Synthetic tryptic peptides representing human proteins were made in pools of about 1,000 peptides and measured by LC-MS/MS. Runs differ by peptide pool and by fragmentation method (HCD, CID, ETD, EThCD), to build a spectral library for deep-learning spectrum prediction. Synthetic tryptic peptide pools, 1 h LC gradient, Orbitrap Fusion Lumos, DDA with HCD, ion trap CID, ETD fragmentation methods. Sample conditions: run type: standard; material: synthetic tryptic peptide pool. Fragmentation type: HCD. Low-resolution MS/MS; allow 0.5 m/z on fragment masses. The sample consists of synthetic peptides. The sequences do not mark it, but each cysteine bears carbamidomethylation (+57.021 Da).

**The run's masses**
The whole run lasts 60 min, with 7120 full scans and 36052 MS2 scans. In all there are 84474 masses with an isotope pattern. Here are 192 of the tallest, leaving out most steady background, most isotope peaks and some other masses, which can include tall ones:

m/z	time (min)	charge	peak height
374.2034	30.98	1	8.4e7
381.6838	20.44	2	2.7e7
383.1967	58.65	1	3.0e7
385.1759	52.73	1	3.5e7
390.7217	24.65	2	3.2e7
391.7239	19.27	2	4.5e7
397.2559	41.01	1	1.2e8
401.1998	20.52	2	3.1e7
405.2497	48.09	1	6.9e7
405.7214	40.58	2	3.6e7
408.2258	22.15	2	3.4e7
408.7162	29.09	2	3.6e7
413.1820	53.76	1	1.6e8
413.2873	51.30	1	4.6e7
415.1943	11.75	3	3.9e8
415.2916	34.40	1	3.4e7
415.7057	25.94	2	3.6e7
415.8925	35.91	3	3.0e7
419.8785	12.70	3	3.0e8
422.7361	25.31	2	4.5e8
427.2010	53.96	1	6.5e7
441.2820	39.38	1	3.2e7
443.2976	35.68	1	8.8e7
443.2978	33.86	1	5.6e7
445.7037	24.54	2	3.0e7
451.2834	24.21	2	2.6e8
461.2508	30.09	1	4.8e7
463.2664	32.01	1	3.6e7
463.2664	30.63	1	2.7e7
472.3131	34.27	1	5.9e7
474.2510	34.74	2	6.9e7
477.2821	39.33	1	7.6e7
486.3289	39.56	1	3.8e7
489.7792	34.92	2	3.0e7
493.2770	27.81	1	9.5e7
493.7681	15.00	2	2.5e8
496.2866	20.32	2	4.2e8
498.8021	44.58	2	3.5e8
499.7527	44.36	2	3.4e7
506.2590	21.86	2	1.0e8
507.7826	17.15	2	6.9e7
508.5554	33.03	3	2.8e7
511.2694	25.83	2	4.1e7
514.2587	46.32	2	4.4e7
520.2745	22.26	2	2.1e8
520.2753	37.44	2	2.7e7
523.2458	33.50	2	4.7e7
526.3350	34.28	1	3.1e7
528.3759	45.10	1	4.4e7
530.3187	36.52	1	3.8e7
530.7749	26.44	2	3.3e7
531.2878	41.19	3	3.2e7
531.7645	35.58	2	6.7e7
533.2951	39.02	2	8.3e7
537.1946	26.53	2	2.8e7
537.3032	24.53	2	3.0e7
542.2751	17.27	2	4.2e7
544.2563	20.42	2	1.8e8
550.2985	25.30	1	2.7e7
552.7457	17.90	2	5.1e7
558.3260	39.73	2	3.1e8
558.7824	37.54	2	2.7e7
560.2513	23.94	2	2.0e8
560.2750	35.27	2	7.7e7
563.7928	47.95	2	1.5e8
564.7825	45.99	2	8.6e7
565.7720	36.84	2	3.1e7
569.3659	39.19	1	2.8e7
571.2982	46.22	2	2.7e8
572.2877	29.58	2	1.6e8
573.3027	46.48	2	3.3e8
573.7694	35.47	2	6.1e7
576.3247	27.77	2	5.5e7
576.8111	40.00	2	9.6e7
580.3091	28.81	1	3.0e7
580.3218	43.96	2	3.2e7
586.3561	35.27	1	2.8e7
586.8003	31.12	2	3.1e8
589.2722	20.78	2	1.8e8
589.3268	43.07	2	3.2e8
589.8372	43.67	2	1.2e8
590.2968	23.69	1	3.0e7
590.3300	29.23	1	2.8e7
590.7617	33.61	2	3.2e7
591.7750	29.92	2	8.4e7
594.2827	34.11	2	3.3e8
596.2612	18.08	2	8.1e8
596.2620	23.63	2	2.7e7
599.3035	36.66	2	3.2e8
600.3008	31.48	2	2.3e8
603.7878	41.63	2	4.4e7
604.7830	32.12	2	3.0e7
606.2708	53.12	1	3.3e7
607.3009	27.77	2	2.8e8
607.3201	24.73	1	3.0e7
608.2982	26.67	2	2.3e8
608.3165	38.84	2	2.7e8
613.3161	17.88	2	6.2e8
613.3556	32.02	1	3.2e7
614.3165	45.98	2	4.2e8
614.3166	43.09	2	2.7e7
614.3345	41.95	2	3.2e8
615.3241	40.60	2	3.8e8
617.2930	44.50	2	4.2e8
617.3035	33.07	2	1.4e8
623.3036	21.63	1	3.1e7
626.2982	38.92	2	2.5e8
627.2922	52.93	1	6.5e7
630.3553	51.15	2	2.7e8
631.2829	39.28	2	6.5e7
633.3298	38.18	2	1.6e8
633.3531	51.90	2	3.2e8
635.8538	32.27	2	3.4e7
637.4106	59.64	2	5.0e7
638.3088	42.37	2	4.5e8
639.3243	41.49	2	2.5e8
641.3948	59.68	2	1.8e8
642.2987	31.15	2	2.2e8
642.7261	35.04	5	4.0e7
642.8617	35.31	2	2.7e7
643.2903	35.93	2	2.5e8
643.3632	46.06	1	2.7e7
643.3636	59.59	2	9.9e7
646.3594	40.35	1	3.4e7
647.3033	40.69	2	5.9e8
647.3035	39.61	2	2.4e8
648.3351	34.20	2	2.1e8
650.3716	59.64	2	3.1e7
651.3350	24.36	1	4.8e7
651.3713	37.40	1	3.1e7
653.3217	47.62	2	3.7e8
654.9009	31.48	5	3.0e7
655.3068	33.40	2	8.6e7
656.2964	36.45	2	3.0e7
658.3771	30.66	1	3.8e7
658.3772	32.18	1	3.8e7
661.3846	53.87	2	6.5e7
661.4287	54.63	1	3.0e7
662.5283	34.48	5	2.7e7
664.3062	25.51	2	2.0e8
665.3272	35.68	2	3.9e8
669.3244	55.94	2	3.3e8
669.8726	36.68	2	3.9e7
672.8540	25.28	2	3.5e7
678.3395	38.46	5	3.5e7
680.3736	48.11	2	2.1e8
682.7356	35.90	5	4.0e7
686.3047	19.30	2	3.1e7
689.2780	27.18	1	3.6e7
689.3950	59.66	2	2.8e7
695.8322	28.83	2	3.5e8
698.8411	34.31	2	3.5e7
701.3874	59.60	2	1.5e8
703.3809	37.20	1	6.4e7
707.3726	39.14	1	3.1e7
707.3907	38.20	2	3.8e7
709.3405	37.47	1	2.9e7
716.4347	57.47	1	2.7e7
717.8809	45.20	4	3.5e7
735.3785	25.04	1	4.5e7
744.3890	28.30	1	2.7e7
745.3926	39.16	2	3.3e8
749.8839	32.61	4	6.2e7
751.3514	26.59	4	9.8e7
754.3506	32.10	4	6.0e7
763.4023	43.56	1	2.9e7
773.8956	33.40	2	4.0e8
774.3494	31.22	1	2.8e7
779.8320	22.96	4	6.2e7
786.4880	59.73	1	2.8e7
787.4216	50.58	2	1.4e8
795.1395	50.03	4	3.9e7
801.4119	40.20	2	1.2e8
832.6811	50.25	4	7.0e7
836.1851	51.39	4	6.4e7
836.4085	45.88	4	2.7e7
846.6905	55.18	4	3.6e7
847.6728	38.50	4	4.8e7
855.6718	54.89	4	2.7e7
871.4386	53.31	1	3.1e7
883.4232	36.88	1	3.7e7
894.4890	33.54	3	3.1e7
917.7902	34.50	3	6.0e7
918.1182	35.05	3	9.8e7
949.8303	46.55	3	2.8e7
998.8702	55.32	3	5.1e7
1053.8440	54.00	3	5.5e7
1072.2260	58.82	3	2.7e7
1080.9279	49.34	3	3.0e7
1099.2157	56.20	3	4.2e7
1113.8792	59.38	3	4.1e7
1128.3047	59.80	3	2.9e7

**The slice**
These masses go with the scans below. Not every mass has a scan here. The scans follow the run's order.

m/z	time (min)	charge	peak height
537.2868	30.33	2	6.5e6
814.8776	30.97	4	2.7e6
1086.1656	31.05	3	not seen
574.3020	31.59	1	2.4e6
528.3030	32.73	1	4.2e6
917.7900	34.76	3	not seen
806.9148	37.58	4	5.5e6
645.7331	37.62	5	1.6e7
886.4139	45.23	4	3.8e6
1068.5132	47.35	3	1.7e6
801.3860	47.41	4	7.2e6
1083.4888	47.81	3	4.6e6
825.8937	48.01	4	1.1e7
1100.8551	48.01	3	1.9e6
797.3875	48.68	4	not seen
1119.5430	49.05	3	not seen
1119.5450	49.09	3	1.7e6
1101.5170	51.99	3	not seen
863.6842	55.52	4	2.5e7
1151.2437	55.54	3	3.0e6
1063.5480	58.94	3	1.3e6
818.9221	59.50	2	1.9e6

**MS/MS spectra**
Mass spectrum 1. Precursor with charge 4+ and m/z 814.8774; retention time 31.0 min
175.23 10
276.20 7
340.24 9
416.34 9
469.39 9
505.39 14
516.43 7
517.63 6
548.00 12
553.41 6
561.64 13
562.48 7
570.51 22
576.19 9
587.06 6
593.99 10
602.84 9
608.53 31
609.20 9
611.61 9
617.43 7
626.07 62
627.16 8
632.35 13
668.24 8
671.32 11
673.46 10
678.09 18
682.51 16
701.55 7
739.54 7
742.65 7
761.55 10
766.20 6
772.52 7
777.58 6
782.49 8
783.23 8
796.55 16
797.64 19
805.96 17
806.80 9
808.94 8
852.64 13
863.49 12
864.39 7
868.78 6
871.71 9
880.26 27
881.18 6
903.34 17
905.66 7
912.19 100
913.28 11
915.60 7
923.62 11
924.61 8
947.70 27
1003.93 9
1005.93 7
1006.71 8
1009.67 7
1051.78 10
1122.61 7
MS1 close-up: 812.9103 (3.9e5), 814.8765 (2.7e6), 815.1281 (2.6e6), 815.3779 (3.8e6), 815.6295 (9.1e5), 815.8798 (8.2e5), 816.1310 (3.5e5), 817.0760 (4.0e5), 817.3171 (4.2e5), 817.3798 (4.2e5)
Sequences that fit:
- M[Oxidation]QYLHCCLQIAPNQEGM[Oxidation]VQAGGQGHGLAR - 0.99
Peak labels:
  912.19 y(18)^2+
  626.07 b(9)^2+
  608.53 y(18)^3+
  947.70 y(19)^2+
  797.64 y(16)-H2O^2+ or y(23)-H2O^3+
  678.09 y(14)^2+
  682.51 b(10)^2+
  505.39 b(7)^2+
  852.64 y(9)
  632.35 y(19)^3+
  863.49 y(17)^2+
  923.62 y(10)
  175.23 y(1)
  1051.78 y(11)
  416.34 y(4)
  576.19 y(12)^2+ or y(17)^3+
  924.61 y(10) 13C
  1009.67 b(7)
  905.66 y(10)-H2O
  742.65 y(15)^2+
  1122.61 b(8)
  276.20 b(2)
  553.41 y(5)
  777.58 y(8)-H2O

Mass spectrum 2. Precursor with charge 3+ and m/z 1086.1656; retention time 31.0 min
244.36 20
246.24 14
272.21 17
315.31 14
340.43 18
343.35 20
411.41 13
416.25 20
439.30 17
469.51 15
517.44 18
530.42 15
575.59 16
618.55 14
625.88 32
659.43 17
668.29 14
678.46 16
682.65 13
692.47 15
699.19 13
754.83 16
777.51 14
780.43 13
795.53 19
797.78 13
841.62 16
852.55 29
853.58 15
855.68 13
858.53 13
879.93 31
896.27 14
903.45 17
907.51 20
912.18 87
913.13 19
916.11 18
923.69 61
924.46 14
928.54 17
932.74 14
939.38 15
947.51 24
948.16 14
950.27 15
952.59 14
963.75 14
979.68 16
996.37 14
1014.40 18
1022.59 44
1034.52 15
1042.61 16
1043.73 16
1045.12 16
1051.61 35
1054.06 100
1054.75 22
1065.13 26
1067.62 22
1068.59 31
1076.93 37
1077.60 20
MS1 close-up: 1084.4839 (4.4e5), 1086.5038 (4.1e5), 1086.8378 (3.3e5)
Same neutral mass as scan 1, at another charge and at about the same time. Recurring here: that scan's b(9)^2+, y(4), y(9), y(10), y(11), y(18)^2+ and y(19)^2+.
Sequences that fit:
- M[Oxidation]QYLHCCLQIAPNQEGM[Oxidation]VQAGGQGHGLAR - 0.90
Peak labels:
  1054.06 b(17)^2+
  912.18 y(18)^2+
  923.69 y(10)
  1051.61 y(11)
  625.88 b(9)^2+
  852.55 y(9)
  947.51 y(19)^2+
  416.25 y(4)
  795.53 y(8)
  439.30 b(3)
  853.58 y(9) 13C
  777.51 y(8)-H2O
  246.24 y(2)

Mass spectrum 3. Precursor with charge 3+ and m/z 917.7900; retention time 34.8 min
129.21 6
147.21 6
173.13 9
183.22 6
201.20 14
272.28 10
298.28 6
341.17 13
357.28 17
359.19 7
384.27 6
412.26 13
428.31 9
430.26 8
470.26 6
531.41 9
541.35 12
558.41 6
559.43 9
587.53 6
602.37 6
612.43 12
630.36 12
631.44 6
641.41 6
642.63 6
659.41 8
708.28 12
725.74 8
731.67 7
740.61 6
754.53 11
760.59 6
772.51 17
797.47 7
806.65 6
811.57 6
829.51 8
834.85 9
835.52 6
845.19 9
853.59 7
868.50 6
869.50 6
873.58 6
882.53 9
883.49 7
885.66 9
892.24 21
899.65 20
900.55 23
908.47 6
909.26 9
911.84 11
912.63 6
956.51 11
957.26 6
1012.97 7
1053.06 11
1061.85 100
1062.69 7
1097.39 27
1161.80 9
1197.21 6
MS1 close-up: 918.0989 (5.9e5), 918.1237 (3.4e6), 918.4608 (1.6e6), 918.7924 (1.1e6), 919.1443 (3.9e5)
Sequences that fit:
- AEGTAEAPLENGGGGDSGAGALERGVAPIK - 0.99
Peak labels:
  1061.85 y(23)^2+
  1097.39 y(24)^2+
  892.24 y(20)^2+
  357.28 y(3)
  201.20 b(2)
  412.26 b(5)-H2O
  341.17 b(4)-H2O
  612.43 b(7)-H2O
  541.35 b(6)-H2O
  630.36 b(7)
  708.28 y(23)^3+
  956.51 y(21)^2+
  911.84 prec-H2O^3+
  1161.80 y(25)^2+
  428.31 y(4)
  834.85 y(19)^2+
  885.66 b(21)^2+
  559.43 b(6)
  173.13 a(2)
  430.26 b(5)
  797.47 y(18)-H2O^2+
  359.19 b(4)
  147.21 y(1)
  602.37 a(7)
  1197.21 y(26)^2+
  183.22 b(2)-H2O
  631.44 b(7) 13C
  806.65 y(18)^2+
  129.21 y(1)-H2O

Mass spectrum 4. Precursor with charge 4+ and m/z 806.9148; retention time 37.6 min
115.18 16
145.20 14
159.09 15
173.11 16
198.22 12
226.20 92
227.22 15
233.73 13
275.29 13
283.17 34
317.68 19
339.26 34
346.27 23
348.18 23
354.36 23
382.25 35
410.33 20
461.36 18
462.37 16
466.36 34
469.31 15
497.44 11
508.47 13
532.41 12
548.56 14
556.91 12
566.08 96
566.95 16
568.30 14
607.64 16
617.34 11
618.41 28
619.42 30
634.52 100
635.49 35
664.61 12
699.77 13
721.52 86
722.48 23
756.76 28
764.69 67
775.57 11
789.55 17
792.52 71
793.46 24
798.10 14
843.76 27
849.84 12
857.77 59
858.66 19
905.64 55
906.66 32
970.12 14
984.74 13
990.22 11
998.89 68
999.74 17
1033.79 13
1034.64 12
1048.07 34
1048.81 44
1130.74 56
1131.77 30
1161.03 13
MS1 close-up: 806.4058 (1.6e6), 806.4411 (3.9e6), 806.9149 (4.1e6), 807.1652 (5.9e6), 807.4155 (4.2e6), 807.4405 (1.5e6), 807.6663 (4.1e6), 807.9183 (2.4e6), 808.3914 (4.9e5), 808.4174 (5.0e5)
Sequences that fit:
- TALSNSPHSRYLAEWPQGVPQLASPAPGHR - 0.99
Peak labels:
  634.52 y(6)
  721.52 y(7)
  792.52 y(8)
  998.89 b(18)^2+
  764.69 b(14)^2+
  857.77 b(15)^2+
  1130.74 y(11)
  905.64 y(9)
  635.49 y(6) 13C
  466.36 y(4)
  1048.07 b(19)^2+
  906.66 y(9) 13C
  1131.77 y(11) 13C
  756.76 y(15)^2+
  793.46 y(8) 13C
  722.48 y(7) 13C
  173.11 b(2)
  469.31 b(5)-H2O
  159.09 imm(W)
  145.20 a(2)
  970.12 b(17)^2+
  1033.79 y(10)
  233.73 y(4)^2+
  1161.03 b(21)^2+
  849.84 y(16)^2+
  664.61 b(12)^2+

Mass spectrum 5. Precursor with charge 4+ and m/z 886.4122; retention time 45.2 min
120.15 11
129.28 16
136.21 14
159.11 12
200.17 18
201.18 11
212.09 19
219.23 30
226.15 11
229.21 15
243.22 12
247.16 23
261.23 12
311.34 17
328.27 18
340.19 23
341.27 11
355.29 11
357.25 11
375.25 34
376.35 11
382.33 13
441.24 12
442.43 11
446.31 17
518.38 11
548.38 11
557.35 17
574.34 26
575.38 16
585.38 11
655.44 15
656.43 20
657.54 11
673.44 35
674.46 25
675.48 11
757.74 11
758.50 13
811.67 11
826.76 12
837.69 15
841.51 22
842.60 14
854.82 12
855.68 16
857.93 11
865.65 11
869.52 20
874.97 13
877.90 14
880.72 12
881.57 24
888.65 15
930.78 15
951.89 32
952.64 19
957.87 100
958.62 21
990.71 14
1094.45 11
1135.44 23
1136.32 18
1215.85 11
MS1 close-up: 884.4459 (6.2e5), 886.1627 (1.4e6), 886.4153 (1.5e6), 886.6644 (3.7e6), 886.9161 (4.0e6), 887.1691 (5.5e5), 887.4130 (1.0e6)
Sequences that fit:
- M[Oxidation]VQAQVPNQTCPN[Deamidated]TVWKIDDLMDWHQENK - 0.35
- M[Oxidation]VQAQVPNQTCPNTVWKIDDLMDWHQENK via the M+1 peak - 0.20
- M[Oxidation]VQAQVPNQTCPNTVWKIDDLMDWHQ[Deamidated]ENK - 0.10
- M[Oxidation]VQAQ[Deamidated]VPNQTCPNTVWKIDDLMDWHQENK - 0.05
Peak labels under the best match:
  957.87 y(23)^3+
  673.44 b(6)
  375.25 b(3)
  219.23 a(2)
  574.34 b(5)
  247.16 b(2)
  841.51 y(6)
  656.43 b(6)-NH3
  446.31 b(4)
  557.35 b(5)-NH3 or b(10)^2+
  229.21 b(2)-H2O
  655.44 y(5)
  842.60 y(6) 13C
  261.23 y(2)
  159.11 imm(W)
  243.22 y(2)-H2O
  1215.85 y(19)^2+
  376.35 b(3) 13C
  518.38 y(4)
  120.15 a(1)
  357.25 b(3)-H2O
  657.54 b(6)-NH3 13C
  757.74 y(18)^3+

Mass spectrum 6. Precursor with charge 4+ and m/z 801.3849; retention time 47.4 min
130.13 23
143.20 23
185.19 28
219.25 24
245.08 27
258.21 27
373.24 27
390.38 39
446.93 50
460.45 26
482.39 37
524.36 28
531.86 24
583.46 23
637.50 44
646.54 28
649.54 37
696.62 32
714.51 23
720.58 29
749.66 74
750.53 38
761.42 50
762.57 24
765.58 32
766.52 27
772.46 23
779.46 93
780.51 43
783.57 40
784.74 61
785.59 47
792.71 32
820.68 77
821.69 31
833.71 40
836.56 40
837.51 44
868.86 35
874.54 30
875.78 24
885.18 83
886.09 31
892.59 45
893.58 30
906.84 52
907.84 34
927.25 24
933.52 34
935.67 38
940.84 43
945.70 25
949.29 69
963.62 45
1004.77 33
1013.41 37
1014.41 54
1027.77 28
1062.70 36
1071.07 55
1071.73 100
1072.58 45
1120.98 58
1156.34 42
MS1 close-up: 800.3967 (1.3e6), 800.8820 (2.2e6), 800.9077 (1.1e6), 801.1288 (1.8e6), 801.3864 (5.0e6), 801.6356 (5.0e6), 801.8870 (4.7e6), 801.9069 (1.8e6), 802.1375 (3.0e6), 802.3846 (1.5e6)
Sequences that fit:
- M[Oxidation]ATDSWALAVDEQEAAAESLSNLHLKEEK - 0.99
Peak labels:
  779.46 b(7)
  885.18 y(16)^2+
  820.68 y(15)^2+
  949.29 y(17)^2+
  1120.98 y(20)^2+
  1071.07 y(19)^2+
  963.62 b(9)
  892.59 b(8)
  780.51 b(7) 13C
  1156.34 y(21)^2+
  783.57 y(6)
  1062.70 b(10)
  874.54 b(8)-H2O
  893.58 b(8) 13C
  646.54 y(5)
  258.21 y(2)-H2O
  945.70 b(9)-H2O
  219.25 b(2)
  531.86 b(10)^2+
  130.13 y(1)-NH3

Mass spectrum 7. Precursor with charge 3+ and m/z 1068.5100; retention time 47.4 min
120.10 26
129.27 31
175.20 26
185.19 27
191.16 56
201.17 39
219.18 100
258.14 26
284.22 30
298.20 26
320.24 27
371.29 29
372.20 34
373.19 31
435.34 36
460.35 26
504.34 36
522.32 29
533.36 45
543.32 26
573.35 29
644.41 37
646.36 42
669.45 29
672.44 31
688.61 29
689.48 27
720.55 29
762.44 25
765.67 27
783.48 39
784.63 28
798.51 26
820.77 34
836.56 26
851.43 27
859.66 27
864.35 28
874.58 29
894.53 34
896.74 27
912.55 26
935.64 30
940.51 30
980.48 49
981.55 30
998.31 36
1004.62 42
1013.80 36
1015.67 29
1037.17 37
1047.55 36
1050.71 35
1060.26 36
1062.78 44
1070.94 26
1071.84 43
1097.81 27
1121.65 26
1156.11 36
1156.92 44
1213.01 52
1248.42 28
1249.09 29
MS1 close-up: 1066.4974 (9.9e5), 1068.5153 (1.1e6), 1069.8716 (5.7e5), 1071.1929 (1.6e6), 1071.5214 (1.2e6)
Sequences that fit:
- M[Oxidation]ATDSWALAVDEQEAAAESLSNLHLKEEK via the M+1 peak - 0.70
- M[Oxidation]ATDSWALAVDEQ[Deamidated]EAAAESLSNLHLKEEK - 0.10
Deamidation and a 13C precursor both add about 1 Da.
Peak labels under the best match:
  219.18 b(2)
  191.16 a(2)
  1213.01 y(22)^2+
  533.36 y(4)
  646.36 y(5)
  201.17 b(2)-H2O
  783.48 y(6)
  1156.11 y(21)^2+
  435.34 b(4)
  1013.80 y(18)^2+
  820.77 y(15)^2+
  894.53 y(24)^3+
  129.27 y(1)-H2O
  874.58 b(8)-H2O
  522.32 b(5)
  1248.42 y(23)^2+
  1097.81 y(9)
  896.74 y(7)
  320.24 b(3)
  120.10 a(1)
  1070.94 y(19)^2+
  258.14 y(2)-H2O

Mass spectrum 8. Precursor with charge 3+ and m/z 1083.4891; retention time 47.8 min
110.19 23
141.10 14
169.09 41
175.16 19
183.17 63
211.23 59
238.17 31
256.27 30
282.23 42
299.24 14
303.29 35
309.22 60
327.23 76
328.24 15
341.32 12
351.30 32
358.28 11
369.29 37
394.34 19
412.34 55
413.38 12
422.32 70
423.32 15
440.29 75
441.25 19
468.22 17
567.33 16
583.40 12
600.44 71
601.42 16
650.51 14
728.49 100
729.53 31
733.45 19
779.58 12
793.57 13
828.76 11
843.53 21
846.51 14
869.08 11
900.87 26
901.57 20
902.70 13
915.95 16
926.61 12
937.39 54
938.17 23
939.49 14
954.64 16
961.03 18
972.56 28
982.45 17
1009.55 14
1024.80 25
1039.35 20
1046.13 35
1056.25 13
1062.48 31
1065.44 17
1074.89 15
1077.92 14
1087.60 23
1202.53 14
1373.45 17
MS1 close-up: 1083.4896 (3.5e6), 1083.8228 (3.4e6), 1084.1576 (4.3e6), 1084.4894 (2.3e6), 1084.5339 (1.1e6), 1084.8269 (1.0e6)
Sequences that fit:
- LPASAPLFM[Oxidation]LDLYHAM[Oxidation]AGDDDEDGAPAEQR - 0.99
Peak labels:
  728.49 y(7)
  440.29 b(5)
  600.44 y(5)
  422.32 b(5)-H2O or y(8)^2+
  183.17 a(2)
  211.23 b(2)
  412.34 a(5)
  937.39 y(25)^3+
  282.23 b(3)
  369.29 b(4)
  303.29 y(2)
  1046.13 y(29)^3+
  351.30 b(4)-H2O
  729.53 y(7) 13C
  972.56 y(9)
  900.87 y(17)^2+
  110.19 imm(H)
  1087.60 y(10)
  843.53 y(8)
  1039.35 y(19)^2+
  175.16 y(1)
  441.25 b(5) 13C
  961.03 y(26)^3+
  982.45 y(18)^2+
  601.42 y(5) 13C
  1077.92 prec-H2O^3+
  1202.53 y(11)
  650.51 b(7)
  793.57 b(14)^2+
  583.40 y(5)-NH3
  779.58 b(8)-H2O
  341.32 a(4)
  926.61 b(9)-H2O

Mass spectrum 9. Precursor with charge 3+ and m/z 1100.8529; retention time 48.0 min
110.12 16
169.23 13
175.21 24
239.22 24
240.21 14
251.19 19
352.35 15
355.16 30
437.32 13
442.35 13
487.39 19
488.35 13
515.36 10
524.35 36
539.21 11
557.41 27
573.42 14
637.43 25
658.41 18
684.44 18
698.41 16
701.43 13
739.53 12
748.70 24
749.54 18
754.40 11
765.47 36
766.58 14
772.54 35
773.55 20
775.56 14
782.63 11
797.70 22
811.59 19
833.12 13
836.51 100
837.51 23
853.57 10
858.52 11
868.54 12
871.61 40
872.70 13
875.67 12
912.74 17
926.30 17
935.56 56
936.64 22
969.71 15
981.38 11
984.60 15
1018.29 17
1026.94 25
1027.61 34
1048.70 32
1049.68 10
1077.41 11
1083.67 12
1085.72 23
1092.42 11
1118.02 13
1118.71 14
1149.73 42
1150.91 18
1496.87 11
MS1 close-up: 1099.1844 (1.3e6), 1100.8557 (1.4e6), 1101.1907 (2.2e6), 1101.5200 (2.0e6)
Sequences that fit:
- HLYFLHYEYEPAADSTDVTLVAQLSM[Oxidation]DR - 0.99
Peak labels:
  836.51 y(7)
  935.56 y(8)
  1149.73 y(10)
  524.35 y(4)
  765.47 y(6)
  1048.70 y(9)
  637.43 y(5)
  1026.94 b(17)^2+
  175.21 y(1)
  837.51 y(7) 13C
  1085.72 b(8)-H2O
  936.64 y(8) 13C
  811.59 b(6)
  251.19 b(2)
  1150.91 y(10) 13C
  1018.29 y(19)^2+ or b(17)-H2O^2+
  110.12 imm(H)
  698.41 b(10)^2+
  969.71 b(16)^2+
  766.58 y(6) 13C
  437.32 y(3)
  875.67 b(14)^2+
  782.63 b(12)^2+
  1049.68 y(9) 13C

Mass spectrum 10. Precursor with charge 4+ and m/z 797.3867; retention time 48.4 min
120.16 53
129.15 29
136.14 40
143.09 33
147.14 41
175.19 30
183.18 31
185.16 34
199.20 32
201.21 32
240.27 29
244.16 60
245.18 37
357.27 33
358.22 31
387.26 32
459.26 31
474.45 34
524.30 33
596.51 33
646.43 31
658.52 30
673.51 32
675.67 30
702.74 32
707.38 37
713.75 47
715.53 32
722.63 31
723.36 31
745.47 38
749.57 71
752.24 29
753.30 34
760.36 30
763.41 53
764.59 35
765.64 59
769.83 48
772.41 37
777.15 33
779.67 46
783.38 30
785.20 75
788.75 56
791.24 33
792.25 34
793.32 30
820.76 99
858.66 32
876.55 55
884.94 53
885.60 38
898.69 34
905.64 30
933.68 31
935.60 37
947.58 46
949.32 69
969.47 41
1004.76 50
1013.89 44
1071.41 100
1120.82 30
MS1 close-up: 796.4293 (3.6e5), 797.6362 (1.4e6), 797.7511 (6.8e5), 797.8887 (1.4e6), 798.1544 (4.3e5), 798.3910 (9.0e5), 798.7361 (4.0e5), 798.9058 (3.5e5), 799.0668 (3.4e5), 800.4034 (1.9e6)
Compared with scan 6, this peptide measures about 15.99 Da lighter. The peaks in common include that scan's y(5), y(6), y(15)^2+, y(16)^2+, y(17)^2+, y(19)^2+ and y(20)^2+. Moved by the same mass: scan 6's b(7) to 763.41, b(8) to 876.55, b(9) to 947.58.
Sequences that fit:
- MATDSWALAVDEQEAAAESLSNLHLKEEK - 0.99
Peak labels:
  1071.41 y(19)^2+
  820.76 y(15)^2+
  785.20 y(14)^2+
  949.32 y(17)^2+
  876.55 b(8)
  763.41 b(7)
  884.94 y(16)^2+
  947.58 b(9)
  1013.89 y(18)^2+
  147.14 y(1)
  646.43 y(5)
  783.38 y(6)
  175.19 a(2)
  1120.82 y(20)^2+
  129.15 y(1)-H2O

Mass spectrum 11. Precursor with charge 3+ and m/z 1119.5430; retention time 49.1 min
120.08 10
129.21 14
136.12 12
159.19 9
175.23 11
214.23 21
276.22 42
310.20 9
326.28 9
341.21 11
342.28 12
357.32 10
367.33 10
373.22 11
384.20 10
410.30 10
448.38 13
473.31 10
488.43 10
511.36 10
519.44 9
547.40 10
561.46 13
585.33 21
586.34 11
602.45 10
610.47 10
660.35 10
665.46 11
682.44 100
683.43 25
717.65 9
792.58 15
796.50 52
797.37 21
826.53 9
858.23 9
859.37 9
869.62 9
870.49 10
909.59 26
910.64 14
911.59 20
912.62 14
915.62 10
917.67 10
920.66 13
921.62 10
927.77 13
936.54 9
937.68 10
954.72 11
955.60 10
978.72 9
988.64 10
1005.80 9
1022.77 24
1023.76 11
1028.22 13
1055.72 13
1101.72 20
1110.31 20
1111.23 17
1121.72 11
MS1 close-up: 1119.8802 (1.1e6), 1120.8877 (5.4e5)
Sequences that fit:
- VNLGYLQDEMNDHQNTLSYVLINPPPDTR - 0.99
Peak labels:
  682.44 y(6)
  796.50 y(7)
  276.22 y(2)
  909.59 y(8)
  683.43 y(6) 13C
  1022.77 y(9)
  585.33 y(5)
  214.23 b(2)
  797.37 y(7) 13C
  910.64 y(8) 13C
  1028.22 b(18)-H2O^2+
  561.46 y(10)^2+
  136.12 imm(Y)
  1023.76 y(9) 13C
  175.23 y(1)
  665.46 y(6)-NH3
  1121.72 y(10)
  547.40 b(5)
  367.33 b(4)-NH3
  488.43 y(4)

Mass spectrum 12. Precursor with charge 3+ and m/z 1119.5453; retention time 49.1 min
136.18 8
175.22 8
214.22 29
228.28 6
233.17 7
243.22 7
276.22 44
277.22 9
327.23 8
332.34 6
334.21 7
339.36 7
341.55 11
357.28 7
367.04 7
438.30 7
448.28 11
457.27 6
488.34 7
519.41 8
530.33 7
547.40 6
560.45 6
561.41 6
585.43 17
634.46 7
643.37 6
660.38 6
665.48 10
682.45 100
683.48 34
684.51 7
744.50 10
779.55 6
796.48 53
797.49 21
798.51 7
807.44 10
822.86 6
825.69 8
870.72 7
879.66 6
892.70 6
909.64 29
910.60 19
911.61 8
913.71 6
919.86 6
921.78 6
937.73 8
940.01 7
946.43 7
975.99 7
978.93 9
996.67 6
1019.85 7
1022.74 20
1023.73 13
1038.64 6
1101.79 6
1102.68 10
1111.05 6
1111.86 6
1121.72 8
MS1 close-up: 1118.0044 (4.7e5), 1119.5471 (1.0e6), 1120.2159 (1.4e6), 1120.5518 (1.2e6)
The same precursor as scan 11 and at about the same time. The peaks in common include that scan's y(2), y(4), y(5), y(6), y(7), y(8), y(9) and y(10).
Sequences that fit:
- VNLGYLQDEMNDHQNTLSYVLINPPPDTR - 0.90
Peak labels:
  682.45 y(6)
  796.48 y(7)
  276.22 y(2)
  683.48 y(6) 13C
  909.64 y(8)
  214.22 b(2)
  797.49 y(7) 13C
  1022.74 y(9)
  910.60 y(8) 13C
  585.43 y(5)
  1023.73 y(9) 13C
  665.48 y(6)-NH3
  175.22 y(1)
  136.18 imm(Y)
  1121.72 y(10)
  327.23 b(3)
  519.41 a(5)
  488.34 y(4)
  530.33 b(5)-NH3
  660.38 b(6)
  779.55 y(7)-NH3
  547.40 b(5)

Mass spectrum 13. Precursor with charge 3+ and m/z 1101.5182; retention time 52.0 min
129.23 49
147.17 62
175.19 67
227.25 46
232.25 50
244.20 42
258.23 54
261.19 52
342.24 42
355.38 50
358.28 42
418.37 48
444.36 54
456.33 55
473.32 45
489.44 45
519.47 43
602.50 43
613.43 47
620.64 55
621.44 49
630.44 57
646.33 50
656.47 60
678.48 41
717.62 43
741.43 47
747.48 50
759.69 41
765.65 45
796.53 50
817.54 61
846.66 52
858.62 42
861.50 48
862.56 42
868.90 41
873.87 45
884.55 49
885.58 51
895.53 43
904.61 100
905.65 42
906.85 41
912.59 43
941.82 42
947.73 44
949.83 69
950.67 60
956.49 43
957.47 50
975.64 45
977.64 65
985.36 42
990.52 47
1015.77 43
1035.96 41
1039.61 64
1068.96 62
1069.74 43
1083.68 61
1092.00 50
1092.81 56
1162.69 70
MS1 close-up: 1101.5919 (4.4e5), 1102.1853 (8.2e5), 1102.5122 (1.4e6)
Sequences that fit:
- RFGADVTCGEM[Oxidation]AVCTN[Deamidated]LLQGQMSEWALLK - 0.30
- RFGADVTCGEM[Oxidation]AVCTNLLQGQMSEWALLK via the M+1 peak - 0.30
- RFGADVTCGEM[Oxidation]AVCTNLLQ[Deamidated]GQMSEWALLK - 0.25
Deamidation and a 13C precursor both add about 1 Da.
Peak labels under the best match:
  1162.69 y(10)
  977.64 y(8)
  147.17 y(1)
  656.47 b(12)^2+
  630.44 y(5)
  444.36 y(4)
  846.66 y(7)
  747.48 b(7)
  355.38 y(3)-H2O
  646.33 b(6)
  129.23 a(1) or y(1)-H2O

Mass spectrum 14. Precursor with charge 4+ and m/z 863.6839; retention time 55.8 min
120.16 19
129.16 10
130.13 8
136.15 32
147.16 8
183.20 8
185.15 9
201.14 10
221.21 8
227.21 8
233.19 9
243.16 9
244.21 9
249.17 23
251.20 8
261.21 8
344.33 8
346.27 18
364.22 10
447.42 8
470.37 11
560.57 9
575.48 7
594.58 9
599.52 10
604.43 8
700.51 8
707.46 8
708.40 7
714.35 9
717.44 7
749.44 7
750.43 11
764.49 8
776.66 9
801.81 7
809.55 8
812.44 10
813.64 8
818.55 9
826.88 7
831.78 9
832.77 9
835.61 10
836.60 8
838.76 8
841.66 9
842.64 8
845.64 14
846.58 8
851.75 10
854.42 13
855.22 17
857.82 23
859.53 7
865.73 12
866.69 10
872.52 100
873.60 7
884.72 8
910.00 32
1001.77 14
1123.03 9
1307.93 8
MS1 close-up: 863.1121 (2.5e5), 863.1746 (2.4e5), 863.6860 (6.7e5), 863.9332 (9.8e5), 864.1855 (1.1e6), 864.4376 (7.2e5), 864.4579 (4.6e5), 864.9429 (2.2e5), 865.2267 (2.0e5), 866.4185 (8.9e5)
Sequences that fit:
- ISYLTFLPSADEIYDCKVEHWGLDEPLLK - 0.90
Peak labels:
  872.52 y(22)^3+
  910.00 y(23)^3+
  136.15 imm(Y)
  120.16 imm(F)
  346.27 b(3)-H2O
  1001.77 y(16)^2+
  470.37 y(4)
  129.16 y(1)-H2O
  201.14 b(2)
  599.52 y(5)
  364.22 b(3)
  714.35 y(6)
  1123.03 b(19)^2+ or y(18)^2+
  243.16 y(2)-NH3
  147.16 y(1)
  707.46 b(6)-H2O
  809.55 y(7)-H2O
  1307.93 y(22)^2+
  884.72 y(8)
  183.20 b(2)-H2O
  604.43 y(10)^2+
  859.53 prec-H2O^4+
  575.48 y(14)^3+

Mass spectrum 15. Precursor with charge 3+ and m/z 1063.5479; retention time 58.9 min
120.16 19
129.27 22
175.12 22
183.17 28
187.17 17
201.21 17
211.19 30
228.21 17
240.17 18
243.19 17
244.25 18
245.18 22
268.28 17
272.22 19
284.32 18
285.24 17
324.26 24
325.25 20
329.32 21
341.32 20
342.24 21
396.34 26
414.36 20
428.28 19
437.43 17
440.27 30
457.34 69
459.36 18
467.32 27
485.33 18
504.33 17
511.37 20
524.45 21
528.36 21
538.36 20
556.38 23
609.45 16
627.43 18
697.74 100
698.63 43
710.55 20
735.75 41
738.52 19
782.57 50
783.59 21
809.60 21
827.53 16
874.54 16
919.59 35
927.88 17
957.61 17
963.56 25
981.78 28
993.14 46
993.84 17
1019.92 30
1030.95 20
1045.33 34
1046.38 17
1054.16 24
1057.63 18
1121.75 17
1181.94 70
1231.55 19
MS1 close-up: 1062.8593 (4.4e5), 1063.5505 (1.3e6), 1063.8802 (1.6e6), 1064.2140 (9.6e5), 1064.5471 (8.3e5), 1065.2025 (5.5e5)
Sequences that fit:
- EGVQAAATVPILLYNLEDGLSDHPLDQGPR - 0.99
Peak labels:
  1181.94 y(21)^2+
  457.34 y(4)
  782.57 y(7)
  919.59 y(8)
  1019.92 y(18)^2+
  440.27 y(4)-NH3
  467.32 b(5)-H2O
  396.34 b(4)-H2O
  963.56 y(17)^2+
  556.38 b(6)
  175.12 y(1)
  528.36 a(6)
  809.60 b(9)-H2O
  329.32 y(3)
  783.59 y(7) 13C
  414.36 b(4)
  538.36 b(6)-H2O
  272.22 y(2)
  1231.55 y(22)^2+
  627.43 b(7)
  485.33 b(5)
  1057.63 prec-H2O^3+
  268.28 b(3)-H2O
  187.17 b(2)
  1121.75 y(10)
  827.53 b(9)

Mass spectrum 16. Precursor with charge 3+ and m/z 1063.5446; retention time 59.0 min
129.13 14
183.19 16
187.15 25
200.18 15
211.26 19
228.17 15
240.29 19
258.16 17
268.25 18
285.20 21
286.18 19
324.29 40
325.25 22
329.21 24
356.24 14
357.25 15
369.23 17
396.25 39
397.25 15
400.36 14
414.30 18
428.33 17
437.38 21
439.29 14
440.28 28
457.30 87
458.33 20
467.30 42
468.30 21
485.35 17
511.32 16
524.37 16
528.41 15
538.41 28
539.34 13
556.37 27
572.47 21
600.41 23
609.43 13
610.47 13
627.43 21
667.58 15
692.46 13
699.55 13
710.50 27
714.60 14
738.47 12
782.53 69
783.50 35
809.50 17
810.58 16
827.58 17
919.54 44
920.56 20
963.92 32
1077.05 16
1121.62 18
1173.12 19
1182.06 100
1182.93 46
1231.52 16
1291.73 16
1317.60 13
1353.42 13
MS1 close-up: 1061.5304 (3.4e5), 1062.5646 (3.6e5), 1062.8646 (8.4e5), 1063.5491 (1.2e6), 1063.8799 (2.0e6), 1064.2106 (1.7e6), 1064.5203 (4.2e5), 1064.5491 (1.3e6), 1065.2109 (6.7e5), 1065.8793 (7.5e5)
The same precursor as scan 15 and at about the same time. Recurring here: that scan's y(3), y(4), y(7), y(8), y(10), y(17)^2+, y(21)^2+ and y(22)^2+.
Sequences that fit:
- EGVQAAATVPILLYNLEDGLSDHPLDQGPR - 0.99
Peak labels:
  1182.06 y(21)^2+
  457.30 y(4)
  782.53 y(7)
  919.54 y(8)
  467.30 b(5)-H2O
  396.25 b(4)-H2O
  783.50 y(7) 13C
  963.92 y(17)^2+
  538.41 b(6)-H2O
  440.28 y(4)-NH3
  556.37 b(6)
  710.50 b(8)-H2O
  187.15 b(2)
  329.21 y(3)
  627.43 b(7)
  572.47 y(5)
  458.33 y(4) 13C
  920.56 y(8) 13C
  268.25 b(3)-H2O
  1121.62 y(10)
  414.30 b(4)
  258.16 a(3)
  809.50 b(9)-H2O
  485.35 b(5)
  827.58 b(9) or b(16)^2+
  1231.52 y(22)^2+
  1291.73 y(12)
  528.41 a(6)
  439.29 y(4)-H2O
  1317.60 y(24)^2+

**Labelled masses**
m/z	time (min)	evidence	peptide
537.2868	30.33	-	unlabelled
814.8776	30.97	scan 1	M[Oxidation]QYLHCCLQIAPNQEGM[Oxidation]VQAGGQGHGLAR
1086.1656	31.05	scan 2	M[Oxidation]QYLHCCLQIAPNQEGM[Oxidation]VQAGGQGHGLAR
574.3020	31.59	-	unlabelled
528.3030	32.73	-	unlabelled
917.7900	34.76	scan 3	AEGTAEAPLENGGGGDSGAGALERGVAPIK
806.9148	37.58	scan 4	TALSNSPHSRYLAEWPQGVPQLASPAPGHR
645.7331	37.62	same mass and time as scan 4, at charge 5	TALSNSPHSRYLAEWPQGVPQLASPAPGHR
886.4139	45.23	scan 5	M[Oxidation]VQAQVPNQTCPN[Deamidated]TVWKIDDLMDWHQENK (only a guess)
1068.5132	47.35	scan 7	M[Oxidation]ATDSWALAVDEQEAAAESLSNLHLKEEK via the M+1 peak (uncertain)
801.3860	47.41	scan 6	M[Oxidation]ATDSWALAVDEQEAAAESLSNLHLKEEK
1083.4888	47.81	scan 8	LPASAPLFM[Oxidation]LDLYHAM[Oxidation]AGDDDEDGAPAEQR
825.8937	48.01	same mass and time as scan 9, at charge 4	HLYFLHYEYEPAADSTDVTLVAQLSM[Oxidation]DR
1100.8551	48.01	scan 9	HLYFLHYEYEPAADSTDVTLVAQLSM[Oxidation]DR
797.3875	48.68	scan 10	MATDSWALAVDEQEAAAESLSNLHLKEEK
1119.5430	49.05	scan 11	VNLGYLQDEMNDHQNTLSYVLINPPPDTR
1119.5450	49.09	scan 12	VNLGYLQDEMNDHQNTLSYVLINPPPDTR
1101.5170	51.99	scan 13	RFGADVTCGEM[Oxidation]AVCTN[Deamidated]LLQGQMSEWALLK (uncertain)
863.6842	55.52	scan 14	ISYLTFLPSADEIYDCKVEHWGLDEPLLK
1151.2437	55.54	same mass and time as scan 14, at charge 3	ISYLTFLPSADEIYDCKVEHWGLDEPLLK
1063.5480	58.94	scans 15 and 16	EGVQAAATVPILLYNLEDGLSDHPLDQGPR
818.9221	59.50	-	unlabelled